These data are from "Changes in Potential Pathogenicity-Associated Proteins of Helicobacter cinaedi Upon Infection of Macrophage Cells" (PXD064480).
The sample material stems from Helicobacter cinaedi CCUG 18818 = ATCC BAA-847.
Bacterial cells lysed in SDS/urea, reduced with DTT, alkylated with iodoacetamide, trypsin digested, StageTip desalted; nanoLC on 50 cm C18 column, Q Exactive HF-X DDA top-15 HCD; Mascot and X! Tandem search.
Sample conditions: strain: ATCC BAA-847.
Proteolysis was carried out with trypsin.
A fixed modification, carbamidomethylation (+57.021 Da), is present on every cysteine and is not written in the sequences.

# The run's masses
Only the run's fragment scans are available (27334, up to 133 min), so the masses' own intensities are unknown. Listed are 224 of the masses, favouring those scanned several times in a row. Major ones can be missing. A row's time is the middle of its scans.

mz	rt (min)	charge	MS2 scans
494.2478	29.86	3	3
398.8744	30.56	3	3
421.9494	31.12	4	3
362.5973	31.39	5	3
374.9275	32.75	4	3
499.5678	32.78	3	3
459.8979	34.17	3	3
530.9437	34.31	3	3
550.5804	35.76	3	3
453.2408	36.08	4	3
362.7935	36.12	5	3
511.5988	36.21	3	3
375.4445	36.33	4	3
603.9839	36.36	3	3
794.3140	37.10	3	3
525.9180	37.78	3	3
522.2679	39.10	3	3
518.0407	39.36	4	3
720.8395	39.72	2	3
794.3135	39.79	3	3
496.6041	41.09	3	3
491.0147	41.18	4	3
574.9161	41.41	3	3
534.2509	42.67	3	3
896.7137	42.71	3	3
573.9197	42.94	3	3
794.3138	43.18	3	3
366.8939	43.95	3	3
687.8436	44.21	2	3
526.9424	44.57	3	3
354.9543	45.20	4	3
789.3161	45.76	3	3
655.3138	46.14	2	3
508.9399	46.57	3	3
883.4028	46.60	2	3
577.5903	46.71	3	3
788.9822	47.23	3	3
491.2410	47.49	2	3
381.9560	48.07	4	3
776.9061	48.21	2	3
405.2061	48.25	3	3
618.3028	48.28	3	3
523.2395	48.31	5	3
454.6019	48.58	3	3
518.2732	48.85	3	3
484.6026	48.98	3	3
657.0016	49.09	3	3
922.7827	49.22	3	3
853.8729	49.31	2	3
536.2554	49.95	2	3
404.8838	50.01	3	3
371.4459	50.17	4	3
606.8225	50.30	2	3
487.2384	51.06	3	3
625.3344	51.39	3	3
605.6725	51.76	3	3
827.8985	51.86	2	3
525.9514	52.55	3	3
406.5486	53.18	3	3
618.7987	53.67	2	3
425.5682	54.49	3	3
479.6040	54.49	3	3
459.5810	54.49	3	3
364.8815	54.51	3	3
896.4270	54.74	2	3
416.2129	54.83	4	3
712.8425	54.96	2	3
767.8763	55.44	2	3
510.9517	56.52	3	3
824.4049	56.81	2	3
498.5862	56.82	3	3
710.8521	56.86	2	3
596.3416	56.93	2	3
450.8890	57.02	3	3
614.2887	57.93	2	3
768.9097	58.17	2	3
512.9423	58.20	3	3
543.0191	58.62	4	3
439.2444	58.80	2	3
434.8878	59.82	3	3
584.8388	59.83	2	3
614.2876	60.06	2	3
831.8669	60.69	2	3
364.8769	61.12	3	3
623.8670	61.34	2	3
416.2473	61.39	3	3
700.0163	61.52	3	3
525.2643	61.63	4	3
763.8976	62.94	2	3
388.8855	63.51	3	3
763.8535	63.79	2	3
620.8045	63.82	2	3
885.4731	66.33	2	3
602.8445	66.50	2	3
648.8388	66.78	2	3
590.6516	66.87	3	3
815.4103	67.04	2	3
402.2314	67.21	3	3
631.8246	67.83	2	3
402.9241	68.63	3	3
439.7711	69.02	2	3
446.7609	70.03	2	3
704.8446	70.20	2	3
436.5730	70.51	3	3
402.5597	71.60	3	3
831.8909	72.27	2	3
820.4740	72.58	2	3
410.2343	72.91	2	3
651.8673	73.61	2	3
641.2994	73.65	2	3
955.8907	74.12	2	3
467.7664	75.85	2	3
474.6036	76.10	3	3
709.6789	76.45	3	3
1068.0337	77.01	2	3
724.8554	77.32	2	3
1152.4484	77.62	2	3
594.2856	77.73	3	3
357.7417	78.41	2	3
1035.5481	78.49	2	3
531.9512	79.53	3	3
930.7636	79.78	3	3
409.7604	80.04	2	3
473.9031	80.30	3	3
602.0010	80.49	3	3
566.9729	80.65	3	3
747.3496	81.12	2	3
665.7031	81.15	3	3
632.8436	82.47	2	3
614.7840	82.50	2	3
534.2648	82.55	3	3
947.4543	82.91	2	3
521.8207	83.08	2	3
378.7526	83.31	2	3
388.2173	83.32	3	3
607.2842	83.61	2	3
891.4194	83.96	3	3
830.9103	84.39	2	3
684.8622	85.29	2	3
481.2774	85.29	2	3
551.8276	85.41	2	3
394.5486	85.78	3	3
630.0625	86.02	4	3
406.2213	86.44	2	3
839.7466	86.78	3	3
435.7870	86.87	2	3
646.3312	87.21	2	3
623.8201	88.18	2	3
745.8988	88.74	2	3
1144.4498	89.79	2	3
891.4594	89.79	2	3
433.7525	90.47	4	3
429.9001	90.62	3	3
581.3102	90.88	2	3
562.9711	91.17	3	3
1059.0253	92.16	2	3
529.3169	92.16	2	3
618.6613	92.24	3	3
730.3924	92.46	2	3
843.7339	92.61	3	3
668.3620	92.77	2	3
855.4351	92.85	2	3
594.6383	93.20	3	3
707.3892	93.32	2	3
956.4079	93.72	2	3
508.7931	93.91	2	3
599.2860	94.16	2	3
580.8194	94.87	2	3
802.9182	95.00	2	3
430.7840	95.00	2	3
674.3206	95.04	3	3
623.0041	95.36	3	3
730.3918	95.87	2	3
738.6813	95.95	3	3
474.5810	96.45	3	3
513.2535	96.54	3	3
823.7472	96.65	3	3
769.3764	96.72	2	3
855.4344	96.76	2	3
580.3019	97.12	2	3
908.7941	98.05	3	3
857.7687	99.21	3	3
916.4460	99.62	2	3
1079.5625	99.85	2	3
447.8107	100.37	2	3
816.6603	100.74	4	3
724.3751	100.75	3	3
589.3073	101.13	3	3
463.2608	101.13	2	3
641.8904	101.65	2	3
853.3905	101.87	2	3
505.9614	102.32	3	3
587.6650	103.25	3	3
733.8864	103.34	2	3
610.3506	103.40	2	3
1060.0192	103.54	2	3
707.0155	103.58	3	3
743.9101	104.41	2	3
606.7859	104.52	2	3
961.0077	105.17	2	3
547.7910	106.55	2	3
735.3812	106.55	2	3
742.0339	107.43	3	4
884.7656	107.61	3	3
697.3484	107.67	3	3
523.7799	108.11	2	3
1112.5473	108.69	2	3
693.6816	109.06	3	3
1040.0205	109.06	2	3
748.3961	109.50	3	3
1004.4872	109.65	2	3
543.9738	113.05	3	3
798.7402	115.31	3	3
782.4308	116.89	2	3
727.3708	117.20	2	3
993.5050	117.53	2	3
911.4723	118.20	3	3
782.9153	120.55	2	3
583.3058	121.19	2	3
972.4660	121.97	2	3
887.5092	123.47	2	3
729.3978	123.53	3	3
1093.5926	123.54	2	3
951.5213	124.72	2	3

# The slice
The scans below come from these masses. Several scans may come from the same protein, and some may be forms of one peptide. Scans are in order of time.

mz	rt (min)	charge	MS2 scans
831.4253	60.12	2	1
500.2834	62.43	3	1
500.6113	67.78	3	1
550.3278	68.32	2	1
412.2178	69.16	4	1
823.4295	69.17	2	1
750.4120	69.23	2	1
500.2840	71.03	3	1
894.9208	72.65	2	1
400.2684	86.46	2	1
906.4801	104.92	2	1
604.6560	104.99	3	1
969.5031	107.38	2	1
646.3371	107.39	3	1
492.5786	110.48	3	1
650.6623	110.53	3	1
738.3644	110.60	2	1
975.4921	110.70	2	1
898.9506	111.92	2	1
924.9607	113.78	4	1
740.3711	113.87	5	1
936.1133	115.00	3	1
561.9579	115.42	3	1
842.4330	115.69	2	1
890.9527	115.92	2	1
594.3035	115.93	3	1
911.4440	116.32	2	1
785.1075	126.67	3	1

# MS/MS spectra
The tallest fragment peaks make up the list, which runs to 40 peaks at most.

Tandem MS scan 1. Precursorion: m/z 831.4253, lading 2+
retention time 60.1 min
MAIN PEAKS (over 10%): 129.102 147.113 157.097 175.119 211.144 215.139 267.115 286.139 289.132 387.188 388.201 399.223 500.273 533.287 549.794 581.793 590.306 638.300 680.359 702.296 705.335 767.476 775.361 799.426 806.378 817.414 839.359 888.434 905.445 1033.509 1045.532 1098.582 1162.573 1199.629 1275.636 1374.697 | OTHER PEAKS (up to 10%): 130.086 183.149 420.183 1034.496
Call: GVELTPLLHGGEHM(+15.99)R
Confidence: 0.99
Other candidates: none found
Peak annotations: 175.12 y1, 702.30 y6, 839.36 y7, 420.18 y7++, 1162.57 y10, 581.79 y10++, 157.10 b2, 286.14 b3, 399.22 b4, 500.27 b5, 638.30 y6-CH4SO, 775.36 y7-CH4SO, 1098.58 y10-CH4SO, 549.79 y10-CH4SO++, 1199.63 y11-CH4SO, 129.10 a2, 799.43 parent-CH4SO++

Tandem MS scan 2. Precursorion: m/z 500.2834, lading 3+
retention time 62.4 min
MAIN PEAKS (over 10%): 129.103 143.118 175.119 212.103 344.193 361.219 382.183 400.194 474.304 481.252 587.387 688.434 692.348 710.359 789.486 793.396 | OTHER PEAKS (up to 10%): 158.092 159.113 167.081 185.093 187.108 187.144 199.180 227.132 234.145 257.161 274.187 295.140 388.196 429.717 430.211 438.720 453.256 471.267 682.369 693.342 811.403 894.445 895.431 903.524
Call: ENRVPNTTLISVR
Confidence: 0.99
Other candidates: none found
Peak annotations: 175.12 y1, 274.19 y2, 361.22 y3, 474.30 y4, 587.39 y5, 688.43 y6, 789.49 y7, 903.52 y8, 400.19 b3, 710.36 b6, 811.40 b7, 158.09 y1-NH3, 257.16 y2-NH3, 344.19 y3-NH3, 382.18 b3-H2O, 481.25 b4-H2O, 692.35 b6-H2O, 793.40 b7-H2O, 894.45 b8-H2O, 895.43 b8-NH3, 159.11 SV-CO internal, 187.11 SV internal, 212.10 PN internal

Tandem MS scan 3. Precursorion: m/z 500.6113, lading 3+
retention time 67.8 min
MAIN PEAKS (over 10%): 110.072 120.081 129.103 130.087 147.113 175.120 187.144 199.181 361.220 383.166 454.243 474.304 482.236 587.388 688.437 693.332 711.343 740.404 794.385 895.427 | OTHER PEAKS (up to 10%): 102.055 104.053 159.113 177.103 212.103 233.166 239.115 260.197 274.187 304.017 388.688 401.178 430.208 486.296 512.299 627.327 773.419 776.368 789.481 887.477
Relative to scan 2, the neutral mass is about 0.98 Da heavier. Shared peaks include that scan's y1, y2, y3, y4, y5, y6 and y7. Shifted by that mass: that scan's b3 to 401.18, b6 to 711.34.
Call: EN(+0.98)RVPNTTLISVR
Confidence: 0.95
Other candidates: none found
Peak annotations: 175.12 y1, 274.19 y2, 361.22 y3, 474.30 y4, 587.39 y5, 688.44 y6, 789.48 y7, 401.18 b3, 711.34 b6, 383.17 b3-H2O, 482.24 b4-H2O, 693.33 b6-H2O, 794.39 b7-H2O, 895.43 b8-H2O, 102.06 a1, 212.10 PN internal

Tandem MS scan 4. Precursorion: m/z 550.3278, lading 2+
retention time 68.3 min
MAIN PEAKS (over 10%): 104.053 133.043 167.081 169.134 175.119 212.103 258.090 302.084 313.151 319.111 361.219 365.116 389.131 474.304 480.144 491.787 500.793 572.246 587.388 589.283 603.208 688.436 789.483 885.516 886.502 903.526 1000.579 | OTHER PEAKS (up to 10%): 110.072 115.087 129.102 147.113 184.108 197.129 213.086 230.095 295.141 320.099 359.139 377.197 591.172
Against scan 2, this peptide measures about 399.19 Da lighter. Shared peaks include that scan's y1, y3, y4, y5, y6, y7 and y8.
Call: VPNTTLISVR
Confidence: 0.99
Other candidates: none found
Peak annotations: 175.12 y1, 361.22 y3, 474.30 y4, 587.39 y5, 688.44 y6, 789.48 y7, 903.53 y8, 1000.58 y9, 500.79 y9++, 197.13 b2, 885.52 y8-H2O, 886.50 y8-NH3, 491.79 y9-H2O++, 169.13 a2, 184.11 PN-CO internal, 212.10 PN internal, 295.14 PNT-H2O internal, 313.15 PNT internal

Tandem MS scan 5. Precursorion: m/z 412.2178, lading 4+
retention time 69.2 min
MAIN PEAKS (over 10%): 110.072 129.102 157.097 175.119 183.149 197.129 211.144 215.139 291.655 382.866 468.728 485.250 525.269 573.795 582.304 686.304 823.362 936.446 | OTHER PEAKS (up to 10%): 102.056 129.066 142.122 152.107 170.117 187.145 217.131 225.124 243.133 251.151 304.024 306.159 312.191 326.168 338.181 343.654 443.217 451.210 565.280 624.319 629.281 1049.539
Relative to scan 1, the neutral mass is about 15.99 Da lighter. Recurring here: that scan's b2 and y1. Shifted by that mass, divided by the ion's charge: that scan's y6 to 686.30, y7 to 823.36, y10++ to 573.80.
Call: GVELTPLLHGGEHMR
Confidence: 0.99
Other candidates: none found
Peak annotations: 175.12 y1, 306.16 y2, 443.22 y3, 629.28 y5, 686.30 y6, 343.65 y6++, 823.36 y7, 936.45 y8, 468.73 y8++, 1049.54 y9, 525.27 y9++, 573.80 y10++, 382.87 y10+++, 624.32 y11++, 157.10 b2, 565.28 y10-NH3++, 129.10 a2, 183.15 PL-CO internal, 187.15 LT-CO internal, 197.13 LT-H2O internal, 211.14 PL internal, 215.14 LT internal, 225.12 EL-H2O internal, 243.13 EL internal, 251.15 LH internal, 312.19 LTP internal, 102.06 immonium E, 110.07 immonium H

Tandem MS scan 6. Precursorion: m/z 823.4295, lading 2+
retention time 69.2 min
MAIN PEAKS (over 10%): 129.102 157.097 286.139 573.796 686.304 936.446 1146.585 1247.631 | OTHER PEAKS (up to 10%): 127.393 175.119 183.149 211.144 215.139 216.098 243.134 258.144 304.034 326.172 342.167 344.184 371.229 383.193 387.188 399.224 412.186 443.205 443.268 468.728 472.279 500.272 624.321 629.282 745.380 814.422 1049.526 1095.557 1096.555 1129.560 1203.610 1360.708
Same neutral mass as scan 5, at another charge and at about the same time. The peaks in common include scan 5's y1, y5, y6, y8, y8++, y9, y10++ and y11++.
Call: GVELTPLLHGGEHMR
Confidence: 0.99
Other candidates: none found
Peak annotations: 175.12 y1, 629.28 y5, 686.30 y6, 412.19 y7++, 936.45 y8, 468.73 y8++, 1049.53 y9, 1146.59 y10, 573.80 y10++, 1247.63 y11, 624.32 y11++, 1360.71 y12, 745.38 y13++, 157.10 b2, 286.14 b3, 399.22 b4, 500.27 b5, 1129.56 y10-NH3, 129.10 a2, 258.14 a3, 371.23 a4, 472.28 a5, 814.42 parent-H2O++, 183.15 PL-CO internal, 211.14 PL internal, 215.14 LT internal, 243.13 EL internal, 326.17 ELT-H2O internal, 344.18 ELT internal

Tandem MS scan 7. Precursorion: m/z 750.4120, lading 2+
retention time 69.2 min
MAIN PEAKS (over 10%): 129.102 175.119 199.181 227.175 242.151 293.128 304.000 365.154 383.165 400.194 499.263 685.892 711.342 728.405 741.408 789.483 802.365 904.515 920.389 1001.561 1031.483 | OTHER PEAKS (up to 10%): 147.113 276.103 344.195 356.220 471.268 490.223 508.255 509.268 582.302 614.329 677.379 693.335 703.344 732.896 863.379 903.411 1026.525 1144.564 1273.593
The same neutral mass as scan 3, at another charge. A modification may sit on another residue here, which would move the fragments between the two sites. Recurring here: scan 3's b6, y1 and y7.
Call: ENRVPN(+0.98)TTLISVR
Confidence: 0.99
Other candidates: none found
Peak annotations: 175.12 y1, 789.48 y7, 904.52 y8, 1001.56 y9, 685.89 y12++, 400.19 b3, 499.26 b4, 711.34 b6, 1026.53 b9, 344.20 y3-NH3, 677.38 y12-NH3++, 383.17 b3-NH3, 693.34 b6-H2O, 471.27 a4, 741.41 parent-H2O++, 199.18 LI-CO internal, 227.18 LI internal

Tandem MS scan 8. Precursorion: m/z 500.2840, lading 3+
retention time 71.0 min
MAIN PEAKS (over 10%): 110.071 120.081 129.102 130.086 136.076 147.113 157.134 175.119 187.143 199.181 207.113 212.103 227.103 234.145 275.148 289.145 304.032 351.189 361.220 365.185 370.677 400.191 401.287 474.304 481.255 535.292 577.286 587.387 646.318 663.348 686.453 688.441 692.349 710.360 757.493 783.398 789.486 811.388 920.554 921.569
Same precursor as scan 2, but 9 min later. Recurring here: scan 2's b3, b6, y1, y3, y4, y5, y6 and y7.
Call: ENRVPNTTLISVR
Confidence: 0.99
Other candidates: none found
Peak annotations: 175.12 y1, 361.22 y3, 474.30 y4, 587.39 y5, 688.44 y6, 789.49 y7, 400.19 b3, 710.36 b6, 481.26 b4-H2O, 692.35 b6-H2O

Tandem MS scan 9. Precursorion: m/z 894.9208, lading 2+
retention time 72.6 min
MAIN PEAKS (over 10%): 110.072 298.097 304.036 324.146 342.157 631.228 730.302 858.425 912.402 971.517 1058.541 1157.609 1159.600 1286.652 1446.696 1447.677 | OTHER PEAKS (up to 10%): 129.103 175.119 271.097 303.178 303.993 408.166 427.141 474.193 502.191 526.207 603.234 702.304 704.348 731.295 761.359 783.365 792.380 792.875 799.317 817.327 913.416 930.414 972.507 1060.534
Call: no confident match

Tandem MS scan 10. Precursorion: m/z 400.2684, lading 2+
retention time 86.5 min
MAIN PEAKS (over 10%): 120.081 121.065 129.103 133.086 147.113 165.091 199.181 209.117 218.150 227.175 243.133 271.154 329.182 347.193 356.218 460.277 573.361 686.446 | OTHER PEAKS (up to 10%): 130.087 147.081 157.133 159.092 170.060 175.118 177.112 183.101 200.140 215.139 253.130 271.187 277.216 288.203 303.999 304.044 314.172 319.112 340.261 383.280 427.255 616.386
Call: KAVGRLR
Confidence: 0.35
Other candidates: none found
Peak annotations: 175.12 y1, 288.20 y2, 200.14 b2

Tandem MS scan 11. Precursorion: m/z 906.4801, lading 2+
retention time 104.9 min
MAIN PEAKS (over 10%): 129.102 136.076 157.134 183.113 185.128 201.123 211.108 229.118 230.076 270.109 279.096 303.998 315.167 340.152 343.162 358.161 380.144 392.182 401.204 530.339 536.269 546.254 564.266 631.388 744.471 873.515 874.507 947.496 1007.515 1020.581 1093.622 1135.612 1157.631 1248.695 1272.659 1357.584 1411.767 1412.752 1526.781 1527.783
Call: LATDYLDFELTQVRK
Confidence: 0.99
Other candidates: none found
Peak annotations: 530.34 y4, 631.39 y5, 744.47 y6, 873.52 y7, 1020.58 y8, 1135.61 y9, 1248.70 y10, 1411.77 y11, 1526.78 y12, 185.13 b2, 401.20 b4, 564.27 b5, 129.10 y1-H2O, 546.25 b5-H2O, 157.13 a2, 536.27 a5, 201.12 LD-CO internal, 229.12 LD internal, 279.10 DY internal, 380.14 TDY internal, 392.18 DYL internal, 136.08 immonium Y, 1527.78 y12 isotope

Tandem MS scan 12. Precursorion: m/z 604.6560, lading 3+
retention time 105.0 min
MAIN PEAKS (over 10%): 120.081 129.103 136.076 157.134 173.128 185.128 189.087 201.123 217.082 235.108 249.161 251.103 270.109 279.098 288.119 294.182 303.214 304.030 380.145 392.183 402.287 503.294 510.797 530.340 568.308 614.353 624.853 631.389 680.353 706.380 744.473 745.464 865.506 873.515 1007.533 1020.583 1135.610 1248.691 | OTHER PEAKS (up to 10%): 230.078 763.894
Same neutral mass as scan 11, at another charge and at about the same time. The peaks in common include that scan's b2, y4, y5, y6, y7, y8, y9 and y10.
Call: LATDYLDFELTQVRK
Confidence: 0.99
Other candidates: none found
Peak annotations: 303.21 y2, 530.34 y4, 631.39 y5, 744.47 y6, 873.52 y7, 1020.58 y8, 510.80 y8++, 1135.61 y9, 568.31 y9++, 1248.69 y10, 624.85 y10++, 706.38 y11++, 763.89 y12++, 185.13 b2, 129.10 y1-H2O, 157.13 a2, 189.09 TD-CO internal, 217.08 TD internal, 251.10 DY-CO internal, 270.11 ATD-H2O internal, 279.10 DY internal, 288.12 ATD internal, 380.15 TDY internal, 392.18 DYL internal, 120.08 immonium F, 136.08 immonium Y

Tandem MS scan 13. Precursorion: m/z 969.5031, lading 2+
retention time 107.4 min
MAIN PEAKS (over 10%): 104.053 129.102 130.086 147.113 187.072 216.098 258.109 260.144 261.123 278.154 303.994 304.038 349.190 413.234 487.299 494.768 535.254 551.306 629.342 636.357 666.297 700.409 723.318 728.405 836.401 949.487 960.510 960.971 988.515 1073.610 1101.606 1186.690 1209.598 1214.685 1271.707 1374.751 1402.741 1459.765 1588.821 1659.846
Call: RSGTLNVPYIIGMGEAMK via the M+1 peak
Confidence: 0.99
Other candidates: none found
Peak annotations: 147.11 y1, 278.15 y2, 349.19 y3, 535.25 y5, 666.30 y6, 723.32 y7, 836.40 y8, 949.49 y9, 1209.60 y11, 629.34 b6, 728.41 b7, 988.52 b9, 494.77 b9++, 1101.61 b10, 551.31 b10++, 1214.69 b11, 1271.71 b12, 636.36 b12++, 1402.74 b13, 1459.77 b14, 1588.82 b15, 1659.85 b16, 129.10 y1-H2O, 130.09 y1-NH3, 260.14 y2-H2O, 261.12 y2-NH3, 700.41 a7, 1073.61 a10, 1186.69 a11, 1374.75 a13, 187.07 GE internal, 258.11 GEA internal, 104.05 immonium M

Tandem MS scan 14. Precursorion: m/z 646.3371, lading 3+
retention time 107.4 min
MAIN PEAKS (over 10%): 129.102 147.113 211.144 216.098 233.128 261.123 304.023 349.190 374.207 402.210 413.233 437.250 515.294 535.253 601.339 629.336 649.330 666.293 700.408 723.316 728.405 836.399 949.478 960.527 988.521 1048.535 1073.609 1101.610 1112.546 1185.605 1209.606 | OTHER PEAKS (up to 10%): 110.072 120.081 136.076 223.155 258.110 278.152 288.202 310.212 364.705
Call: RSGTLNVPYIIGMGEAMK
Confidence: 0.99
Other candidates: none found
Peak annotations: 147.11 y1, 278.15 y2, 349.19 y3, 535.25 y5, 666.29 y6, 723.32 y7, 836.40 y8, 949.48 y9, 1112.55 y10, 1209.61 y11, 402.21 b4, 515.29 b5, 629.34 b6, 728.41 b7, 364.71 b7++, 413.23 b8++, 988.52 b9, 1101.61 b10, 129.10 y1-H2O, 261.12 y2-NH3, 601.34 a6, 700.41 a7, 960.53 a9, 1073.61 a10, 258.11 GEA internal, 374.21 PYI internal, 136.08 immonium Y

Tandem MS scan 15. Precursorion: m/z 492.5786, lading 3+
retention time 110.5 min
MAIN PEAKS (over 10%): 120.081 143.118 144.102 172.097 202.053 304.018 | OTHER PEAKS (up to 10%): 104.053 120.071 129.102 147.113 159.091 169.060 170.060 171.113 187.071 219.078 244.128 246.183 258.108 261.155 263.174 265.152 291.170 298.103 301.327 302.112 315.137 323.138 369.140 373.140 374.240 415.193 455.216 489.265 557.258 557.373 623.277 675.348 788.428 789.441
Call: GIEGEAMLWDLNK
Confidence: 0.99
Other candidates: none found
Peak annotations: 147.11 y1, 261.16 y2, 374.24 y3, 489.27 y4, 675.35 y5, 788.43 y6, 171.11 b2, 557.26 b6, 129.10 y1-H2O, 244.13 y2-NH3, 143.12 a2, 258.11 GEA internal, 104.05 immonium M, 159.09 immonium W

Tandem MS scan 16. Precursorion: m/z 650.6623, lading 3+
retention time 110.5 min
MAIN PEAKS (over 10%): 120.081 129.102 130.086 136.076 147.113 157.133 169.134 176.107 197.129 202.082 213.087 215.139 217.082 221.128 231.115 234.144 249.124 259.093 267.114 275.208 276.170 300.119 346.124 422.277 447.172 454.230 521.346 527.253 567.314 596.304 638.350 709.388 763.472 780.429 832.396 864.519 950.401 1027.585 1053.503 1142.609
Call: FTTSEEIDYTIEVFKK
Confidence: 0.99
Other candidates: none found
Peak annotations: 147.11 y1, 275.21 y2, 422.28 y3, 521.35 y4, 763.47 y6, 864.52 y7, 1027.59 y8, 1142.61 y9, 249.12 b2, 129.10 y1-H2O, 130.09 y1-NH3, 231.12 b2-H2O, 221.13 a2, 197.13 TI-H2O internal, 215.14 TI internal, 217.08 SE internal, 259.09 EE internal, 276.17 FK internal, 346.12 SEE internal, 447.17 TSEE internal, 120.08 immonium F, 136.08 immonium Y

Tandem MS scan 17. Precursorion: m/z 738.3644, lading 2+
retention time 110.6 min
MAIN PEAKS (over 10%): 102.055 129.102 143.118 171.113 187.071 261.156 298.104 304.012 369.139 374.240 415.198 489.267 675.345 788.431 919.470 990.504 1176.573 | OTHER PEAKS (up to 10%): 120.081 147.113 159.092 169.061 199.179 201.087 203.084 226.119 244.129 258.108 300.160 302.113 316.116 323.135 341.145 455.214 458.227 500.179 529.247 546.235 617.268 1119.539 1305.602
Same neutral mass as scan 15, in a different charge state and at about the same time. Shared peaks include scan 15's b2, y1, y2, y3, y4, y5 and y6.
Call: GIEGEAMLWDLNK
Confidence: 0.99
Other candidates: none found
Peak annotations: 147.11 y1, 261.16 y2, 374.24 y3, 489.27 y4, 675.35 y5, 788.43 y6, 919.47 y7, 990.50 y8, 1176.57 y10, 171.11 b2, 129.10 y1-H2O, 244.13 y2-NH3, 143.12 a2, 169.06 EG-H2O internal, 187.07 EG internal, 201.09 EA internal, 203.08 AM internal, 258.11 GEA internal, 298.10 EGE-H2O internal, 302.11 WD internal, 316.12 EGE internal, 415.20 LWD internal, 546.24 MLWD internal, 102.06 immonium E, 159.09 immonium W

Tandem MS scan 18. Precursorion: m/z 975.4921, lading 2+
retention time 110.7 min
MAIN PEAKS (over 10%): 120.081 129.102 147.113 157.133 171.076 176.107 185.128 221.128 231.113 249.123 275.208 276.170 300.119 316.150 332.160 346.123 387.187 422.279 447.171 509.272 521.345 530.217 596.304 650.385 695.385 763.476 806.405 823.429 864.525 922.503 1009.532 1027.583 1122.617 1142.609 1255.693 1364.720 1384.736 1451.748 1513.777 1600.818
Same neutral mass as scan 16, in a different charge state and at about the same time. The peaks in common include scan 16's y1, y2, y3, y4, y6, y7, y8 and y9.
Call: FTTSEEIDYTIEVFKK
Confidence: 0.99
Other candidates: none found
Peak annotations: 147.11 y1, 275.21 y2, 422.28 y3, 521.35 y4, 650.39 y5, 763.48 y6, 864.53 y7, 1027.58 y8, 1142.61 y9, 1255.69 y10, 1384.74 y11, 1513.78 y12, 1600.82 y13, 249.12 b2, 129.10 y1-H2O, 231.11 b2-H2O, 332.16 b3-H2O, 221.13 a2, 276.17 FK internal, 346.12 SEE internal, 447.17 TSEE internal, 120.08 immonium F
Apparently also in the isolation window: ALSDISNQLSVQVSSQFK, 2+, precursor 976.01. Ions: 185.13 b2, 387.19 b4, 509.27 y4, 596.30 y5, 823.43 y7, 922.50 y8, 1009.53 y9, 1122.62 y10, 1364.72 y12, 1451.75 y13

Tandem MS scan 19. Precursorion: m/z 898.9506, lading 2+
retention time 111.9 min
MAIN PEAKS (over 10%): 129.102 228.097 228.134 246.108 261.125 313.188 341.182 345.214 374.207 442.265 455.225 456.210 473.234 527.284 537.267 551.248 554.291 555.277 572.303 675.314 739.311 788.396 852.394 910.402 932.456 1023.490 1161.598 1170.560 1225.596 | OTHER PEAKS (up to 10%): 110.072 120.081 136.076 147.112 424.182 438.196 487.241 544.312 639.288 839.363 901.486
Call: SGTLNVPYIIGMGEAM(+15.99)K
Confidence: 0.85
Other candidates: none found
Peak annotations: 147.11 y1, 551.25 y5, 739.31 y7, 852.39 y8, 1225.60 y11, 246.11 b3, 473.23 b5, 572.30 b6, 129.10 y1-H2O, 675.31 y7-CH4SO, 788.40 y8-CH4SO, 901.49 y9-CH4SO, 1161.60 y11-CH4SO, 228.10 b3-H2O, 341.18 b4-H2O, 455.23 b5-H2O, 456.21 b5-NH3, 554.29 b6-H2O, 555.28 b6-NH3, 544.31 a6, 228.13 LN internal, 261.13 PY internal, 374.21 PYI internal, 136.08 immonium Y

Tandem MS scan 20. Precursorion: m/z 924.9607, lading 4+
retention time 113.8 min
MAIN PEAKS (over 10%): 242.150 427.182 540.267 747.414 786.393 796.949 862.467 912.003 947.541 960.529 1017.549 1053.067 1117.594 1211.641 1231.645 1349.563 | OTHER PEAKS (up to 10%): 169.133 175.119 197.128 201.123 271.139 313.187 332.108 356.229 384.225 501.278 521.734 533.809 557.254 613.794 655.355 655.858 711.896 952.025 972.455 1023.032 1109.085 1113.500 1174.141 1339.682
Call: AGIAASTGSACASEDLEANPVMVAIGADRELAHTAIR via the M+1 peak
Confidence: 0.99
Other candidates: none found
Peak annotations: 175.12 y1, 533.81 y9++, 655.36 y12++, 711.90 y13++, 747.41 y14++, 796.95 y15++, 862.47 y16++, 912.00 y17++, 960.53 y18++, 1017.55 y19++, 1053.07 y20++, 1117.59 y21++, 1174.14 y22++, 1231.65 y23++, 1339.68 y25++, 242.15 b3, 313.19 b4, 384.23 b5, 1349.56 b15, 1109.09 y21-NH3++, 356.23 a5, 169.13 PV-CO internal, 197.13 PV internal, 332.11 SED internal, 655.86 y12++ isotope

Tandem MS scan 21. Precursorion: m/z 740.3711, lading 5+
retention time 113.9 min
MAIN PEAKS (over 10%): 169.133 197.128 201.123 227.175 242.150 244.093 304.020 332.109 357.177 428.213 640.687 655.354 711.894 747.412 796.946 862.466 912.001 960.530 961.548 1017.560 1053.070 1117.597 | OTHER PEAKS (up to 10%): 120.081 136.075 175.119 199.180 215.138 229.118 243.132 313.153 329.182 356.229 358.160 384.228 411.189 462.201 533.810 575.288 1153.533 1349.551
Call: AGIAASTGSACASEDLEANPVMVAIGADRELAHTAIR via the M+2 peak
Confidence: 0.90
Other candidates: none found
Peak annotations: 175.12 y1, 533.81 y9++, 655.35 y12++, 711.89 y13++, 747.41 y14++, 796.95 y15++, 862.47 y16++, 912.00 y17++, 960.53 y18++, 640.69 y18+++, 1017.56 y19++, 1053.07 y20++, 1117.60 y21++, 242.15 b3, 384.23 b5, 1349.55 b15, 356.23 a5, 169.13 PV-CO internal, 197.13 PV internal, 201.12 DL-CO internal, 215.14 LE-CO internal, 229.12 DL internal, 243.13 LE internal, 244.09 GAD internal, 332.11 SED internal, 357.18 IGAD internal, 358.16 EDL internal, 428.21 LEAN internal

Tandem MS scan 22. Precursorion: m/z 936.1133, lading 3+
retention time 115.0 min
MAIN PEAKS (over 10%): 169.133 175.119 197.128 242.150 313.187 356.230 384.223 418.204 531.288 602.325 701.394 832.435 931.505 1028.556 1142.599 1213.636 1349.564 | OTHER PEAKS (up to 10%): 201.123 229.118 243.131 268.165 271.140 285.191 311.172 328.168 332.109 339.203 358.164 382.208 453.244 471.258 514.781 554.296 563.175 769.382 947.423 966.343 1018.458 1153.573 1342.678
Call: AGIAASTGSACASEDLEANPVMVAIGADR via the M+2 peak
Confidence: 0.99
Other candidates: none found
Peak annotations: 175.12 y1, 418.20 y4, 531.29 y5, 602.33 y6, 701.39 y7, 832.44 y8, 931.51 y9, 1028.56 y10, 514.78 y10++, 1142.60 y11, 1213.64 y12, 1342.68 y13, 242.15 b3, 313.19 b4, 384.22 b5, 471.26 b6, 947.42 b11, 1018.46 b12, 1349.56 b15, 453.24 b6-H2O, 554.30 b7-H2O, 769.38 b10-H2O, 285.19 a4, 356.23 a5, 169.13 PV-CO internal, 197.13 PV internal, 201.12 DL-CO internal, 229.12 DL internal, 311.17 NPV internal, 328.17 PVM internal, 332.11 SED internal, 358.16 EDL internal, 382.21 ANPV internal

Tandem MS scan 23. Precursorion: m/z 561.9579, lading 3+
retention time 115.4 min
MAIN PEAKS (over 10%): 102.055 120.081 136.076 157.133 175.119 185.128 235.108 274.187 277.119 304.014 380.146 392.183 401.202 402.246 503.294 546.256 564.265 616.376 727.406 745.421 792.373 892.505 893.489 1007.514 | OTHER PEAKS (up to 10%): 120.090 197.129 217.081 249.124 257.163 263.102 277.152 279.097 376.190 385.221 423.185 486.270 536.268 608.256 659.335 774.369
Against scan 11, this peptide measures about 128.09 Da lighter. The peaks in common include scan 11's b2, b4 and b5. Shifted by that mass: scan 11's y4 to 402.25 (y3 here), y5 to 503.29 (y4 here), y6 to 616.38 (y5 here), y7 to 745.42 (y6 here), y9 to 1007.51 (y8 here).
Call: LATDYLDFELTQVR
Confidence: 0.99
Other candidates: none found
Peak annotations: 175.12 y1, 274.19 y2, 402.25 y3, 503.29 y4, 616.38 y5, 745.42 y6, 1007.51 y8, 185.13 b2, 401.20 b4, 564.27 b5, 792.37 b7, 257.16 y2-NH3, 385.22 y3-NH3, 486.27 y4-NH3, 727.41 y6-H2O, 546.26 b5-H2O, 659.34 b6-H2O, 774.37 b7-H2O, 157.13 a2, 536.27 a5, 217.08 TD internal, 235.11 DF-CO internal, 249.12 FE-CO internal, 263.10 DF internal, 277.12 FE internal, 277.15 YL internal, 279.10 DY internal, 380.15 TDY internal, 392.18 DYL internal, 102.06 immonium E, 120.08 immonium F, 136.08 immonium Y

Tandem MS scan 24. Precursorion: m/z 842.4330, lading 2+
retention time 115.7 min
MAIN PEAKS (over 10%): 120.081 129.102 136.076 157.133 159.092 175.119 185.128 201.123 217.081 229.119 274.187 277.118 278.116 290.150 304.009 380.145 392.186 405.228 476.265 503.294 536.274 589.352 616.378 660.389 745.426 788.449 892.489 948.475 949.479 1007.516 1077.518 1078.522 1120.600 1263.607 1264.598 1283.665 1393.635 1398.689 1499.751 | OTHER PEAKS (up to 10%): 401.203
The same neutral mass as scan 23, at another charge and at about the same time. Shared peaks include that scan's b2, b4, y1, y2, y4, y5, y6 and y8.
Call: LATDYLDFELTQVR
Confidence: 0.99
Other candidates: none found
Peak annotations: 175.12 y1, 274.19 y2, 503.29 y4, 616.38 y5, 745.43 y6, 892.49 y7, 1007.52 y8, 1120.60 y9, 1283.67 y10, 1398.69 y11, 1499.75 y12, 185.13 b2, 401.20 b4, 157.13 a2, 201.12 LD-CO internal, 217.08 TD internal, 229.12 LD internal, 277.12 FE internal, 380.15 TDY internal, 120.08 immonium F, 136.08 immonium Y
Apparently also in the isolation window: AAFEWECQALAMVR, 2+, precursor 841.40. Ions: 290.15 b3, 405.23 y3, 476.27 y4, 589.35 y5, 660.39 y6, 788.45 y7, 948.48 y8, 1077.52 y9

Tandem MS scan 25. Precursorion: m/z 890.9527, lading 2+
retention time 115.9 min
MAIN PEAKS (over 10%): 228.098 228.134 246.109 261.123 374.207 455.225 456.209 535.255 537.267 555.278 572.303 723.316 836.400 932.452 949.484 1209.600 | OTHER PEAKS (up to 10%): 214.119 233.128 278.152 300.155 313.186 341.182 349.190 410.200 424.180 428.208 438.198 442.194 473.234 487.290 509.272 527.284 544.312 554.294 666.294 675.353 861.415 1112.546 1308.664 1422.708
Against scan 19, the neutral mass is about 16.00 Da lighter. The peaks in common include scan 19's b3, b5 and b6. Moved by the same mass: scan 19's y5 to 535.26, y7 to 723.32, y8 to 836.40, y11 to 1209.60.
Call: SGTLNVPYIIGMGEAMK
Confidence: 0.99
Other candidates: none found
Peak annotations: 278.15 y2, 349.19 y3, 535.26 y5, 666.29 y6, 723.32 y7, 836.40 y8, 949.48 y9, 1112.55 y10, 1209.60 y11, 1308.66 y12, 1422.71 y13, 246.11 b3, 473.23 b5, 572.30 b6, 261.12 y2-NH3, 932.45 y9-NH3, 228.10 b3-H2O, 341.18 b4-H2O, 455.23 b5-H2O, 456.21 b5-NH3, 554.29 b6-H2O, 555.28 b6-NH3, 544.31 a6, 214.12 NV internal, 228.13 LN internal, 374.21 PYI internal, 487.29 PYII internal, 675.35 PYIIGM internal

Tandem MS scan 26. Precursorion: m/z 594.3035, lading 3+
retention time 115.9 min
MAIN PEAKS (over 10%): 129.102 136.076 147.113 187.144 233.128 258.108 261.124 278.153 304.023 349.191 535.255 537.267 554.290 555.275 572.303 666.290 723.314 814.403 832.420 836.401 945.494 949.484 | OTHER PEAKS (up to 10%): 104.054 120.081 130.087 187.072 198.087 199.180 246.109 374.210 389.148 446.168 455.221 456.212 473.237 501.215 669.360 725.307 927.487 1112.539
The same neutral mass as scan 25, at another charge and at about the same time. Shared peaks include that scan's y2, y3, y5, y6, y7, y8, y9 and y10.
Call: SGTLNVPYIIGMGEAMK
Confidence: 0.99
Other candidates: none found
Peak annotations: 147.11 y1, 278.15 y2, 349.19 y3, 535.26 y5, 666.29 y6, 723.31 y7, 836.40 y8, 949.48 y9, 1112.54 y10, 246.11 b3, 473.24 b5, 572.30 b6, 669.36 b7, 832.42 b8, 945.49 b9, 129.10 y1-H2O, 130.09 y1-NH3, 261.12 y2-NH3, 455.22 b5-H2O, 456.21 b5-NH3, 554.29 b6-H2O, 555.28 b6-NH3, 814.40 b8-H2O, 927.49 b9-H2O, 187.07 GE internal, 258.11 GEA internal, 374.21 PYI internal, 389.15 MGEA internal, 104.05 immonium M, 136.08 immonium Y

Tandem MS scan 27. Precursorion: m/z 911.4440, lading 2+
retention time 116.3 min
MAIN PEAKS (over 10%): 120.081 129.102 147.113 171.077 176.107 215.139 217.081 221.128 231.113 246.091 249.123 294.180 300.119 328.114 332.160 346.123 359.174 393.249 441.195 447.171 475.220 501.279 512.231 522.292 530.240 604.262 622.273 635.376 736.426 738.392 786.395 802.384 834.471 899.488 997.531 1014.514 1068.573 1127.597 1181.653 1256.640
Relative to scan 16, the neutral mass is about 128.09 Da lighter. Shared peaks include that scan's b2 and y1. Moved by the same mass: scan 16's y3 to 294.18 (y2 here), y4 to 393.25 (y3 here), y6 to 635.38 (y5 here), y7 to 736.43 (y6 here), y8 to 899.49 (y7 here).
Call: FTTSEEIDYTIEVFK
Confidence: 0.99
Other candidates: none found
Peak annotations: 147.11 y1, 294.18 y2, 393.25 y3, 522.29 y4, 635.38 y5, 736.43 y6, 899.49 y7, 1014.51 y8, 1127.60 y9, 1256.64 y10, 249.12 b2, 129.10 y1-H2O, 231.11 b2-H2O, 332.16 b3-H2O, 221.13 a2, 215.14 TI internal, 217.08 SE internal, 328.11 SEE-H2O internal, 346.12 SEE internal, 447.17 TSEE internal, 120.08 immonium F

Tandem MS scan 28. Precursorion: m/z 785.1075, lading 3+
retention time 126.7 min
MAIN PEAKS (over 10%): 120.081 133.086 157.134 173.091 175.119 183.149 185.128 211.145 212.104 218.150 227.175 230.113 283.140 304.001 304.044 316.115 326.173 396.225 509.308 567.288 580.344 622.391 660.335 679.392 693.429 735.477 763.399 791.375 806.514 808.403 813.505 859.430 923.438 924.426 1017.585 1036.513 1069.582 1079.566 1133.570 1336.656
Call: none found

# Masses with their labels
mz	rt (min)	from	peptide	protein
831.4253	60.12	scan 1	GVELTPLLHGGEHM(+15.99)R	nifS
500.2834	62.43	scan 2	ENRVPNTTLISVR	nifS
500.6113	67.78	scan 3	EN(+0.98)RVPNTTLISVR	nifS
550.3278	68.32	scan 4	VPNTTLISVR	nifS
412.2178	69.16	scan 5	GVELTPLLHGGEHMR	nifS
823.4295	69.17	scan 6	GVELTPLLHGGEHMR	nifS
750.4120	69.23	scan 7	ENRVPN(+0.98)TTLISVR	nifS
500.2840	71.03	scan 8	ENRVPNTTLISVR	nifS
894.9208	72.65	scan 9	unknown	-
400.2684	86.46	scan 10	KAVGRLR (only a guess)	nifS, if the peptide is right
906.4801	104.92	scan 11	LATDYLDFELTQVRK	nifS
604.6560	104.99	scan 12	LATDYLDFELTQVRK	nifS
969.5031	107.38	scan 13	RSGTLNVPYIIGMGEAMK via the M+1 peak	nifS
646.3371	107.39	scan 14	RSGTLNVPYIIGMGEAMK	nifS
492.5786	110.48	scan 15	GIEGEAMLWDLNK	nifS
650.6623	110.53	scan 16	FTTSEEIDYTIEVFKK	nifS
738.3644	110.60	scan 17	GIEGEAMLWDLNK	nifS
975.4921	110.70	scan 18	FTTSEEIDYTIEVFKK	nifS
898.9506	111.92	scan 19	SGTLNVPYIIGMGEAM(+15.99)K	nifS
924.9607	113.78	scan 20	AGIAASTGSACASEDLEANPVMVAIGADRELAHTAIR via the M+1 peak	nifS
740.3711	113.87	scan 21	AGIAASTGSACASEDLEANPVMVAIGADRELAHTAIR via the M+2 peak	nifS
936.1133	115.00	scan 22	AGIAASTGSACASEDLEANPVMVAIGADR via the M+2 peak	nifS
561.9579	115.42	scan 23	LATDYLDFELTQVR	nifS
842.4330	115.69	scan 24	LATDYLDFELTQVR	nifS
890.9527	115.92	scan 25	SGTLNVPYIIGMGEAMK	nifS
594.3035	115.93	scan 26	SGTLNVPYIIGMGEAMK	nifS
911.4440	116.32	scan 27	FTTSEEIDYTIEVFK	nifS
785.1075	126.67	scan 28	unknown	-

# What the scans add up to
- Scans 1, 2, 3, 4, 5, 6, 7, 8, 11, 12, 13, 14, 15, 16, 17, 18, 19, 20, 21, 22, 23, 24, 25, 26 and 27: 12 peptides of cysteine desulfurase (nifS, A0AAI8QG93). These scans cover residues 220-234, 237-269, 291-353 and 359-374 of its 388 residues. Scan 10 may belong here too.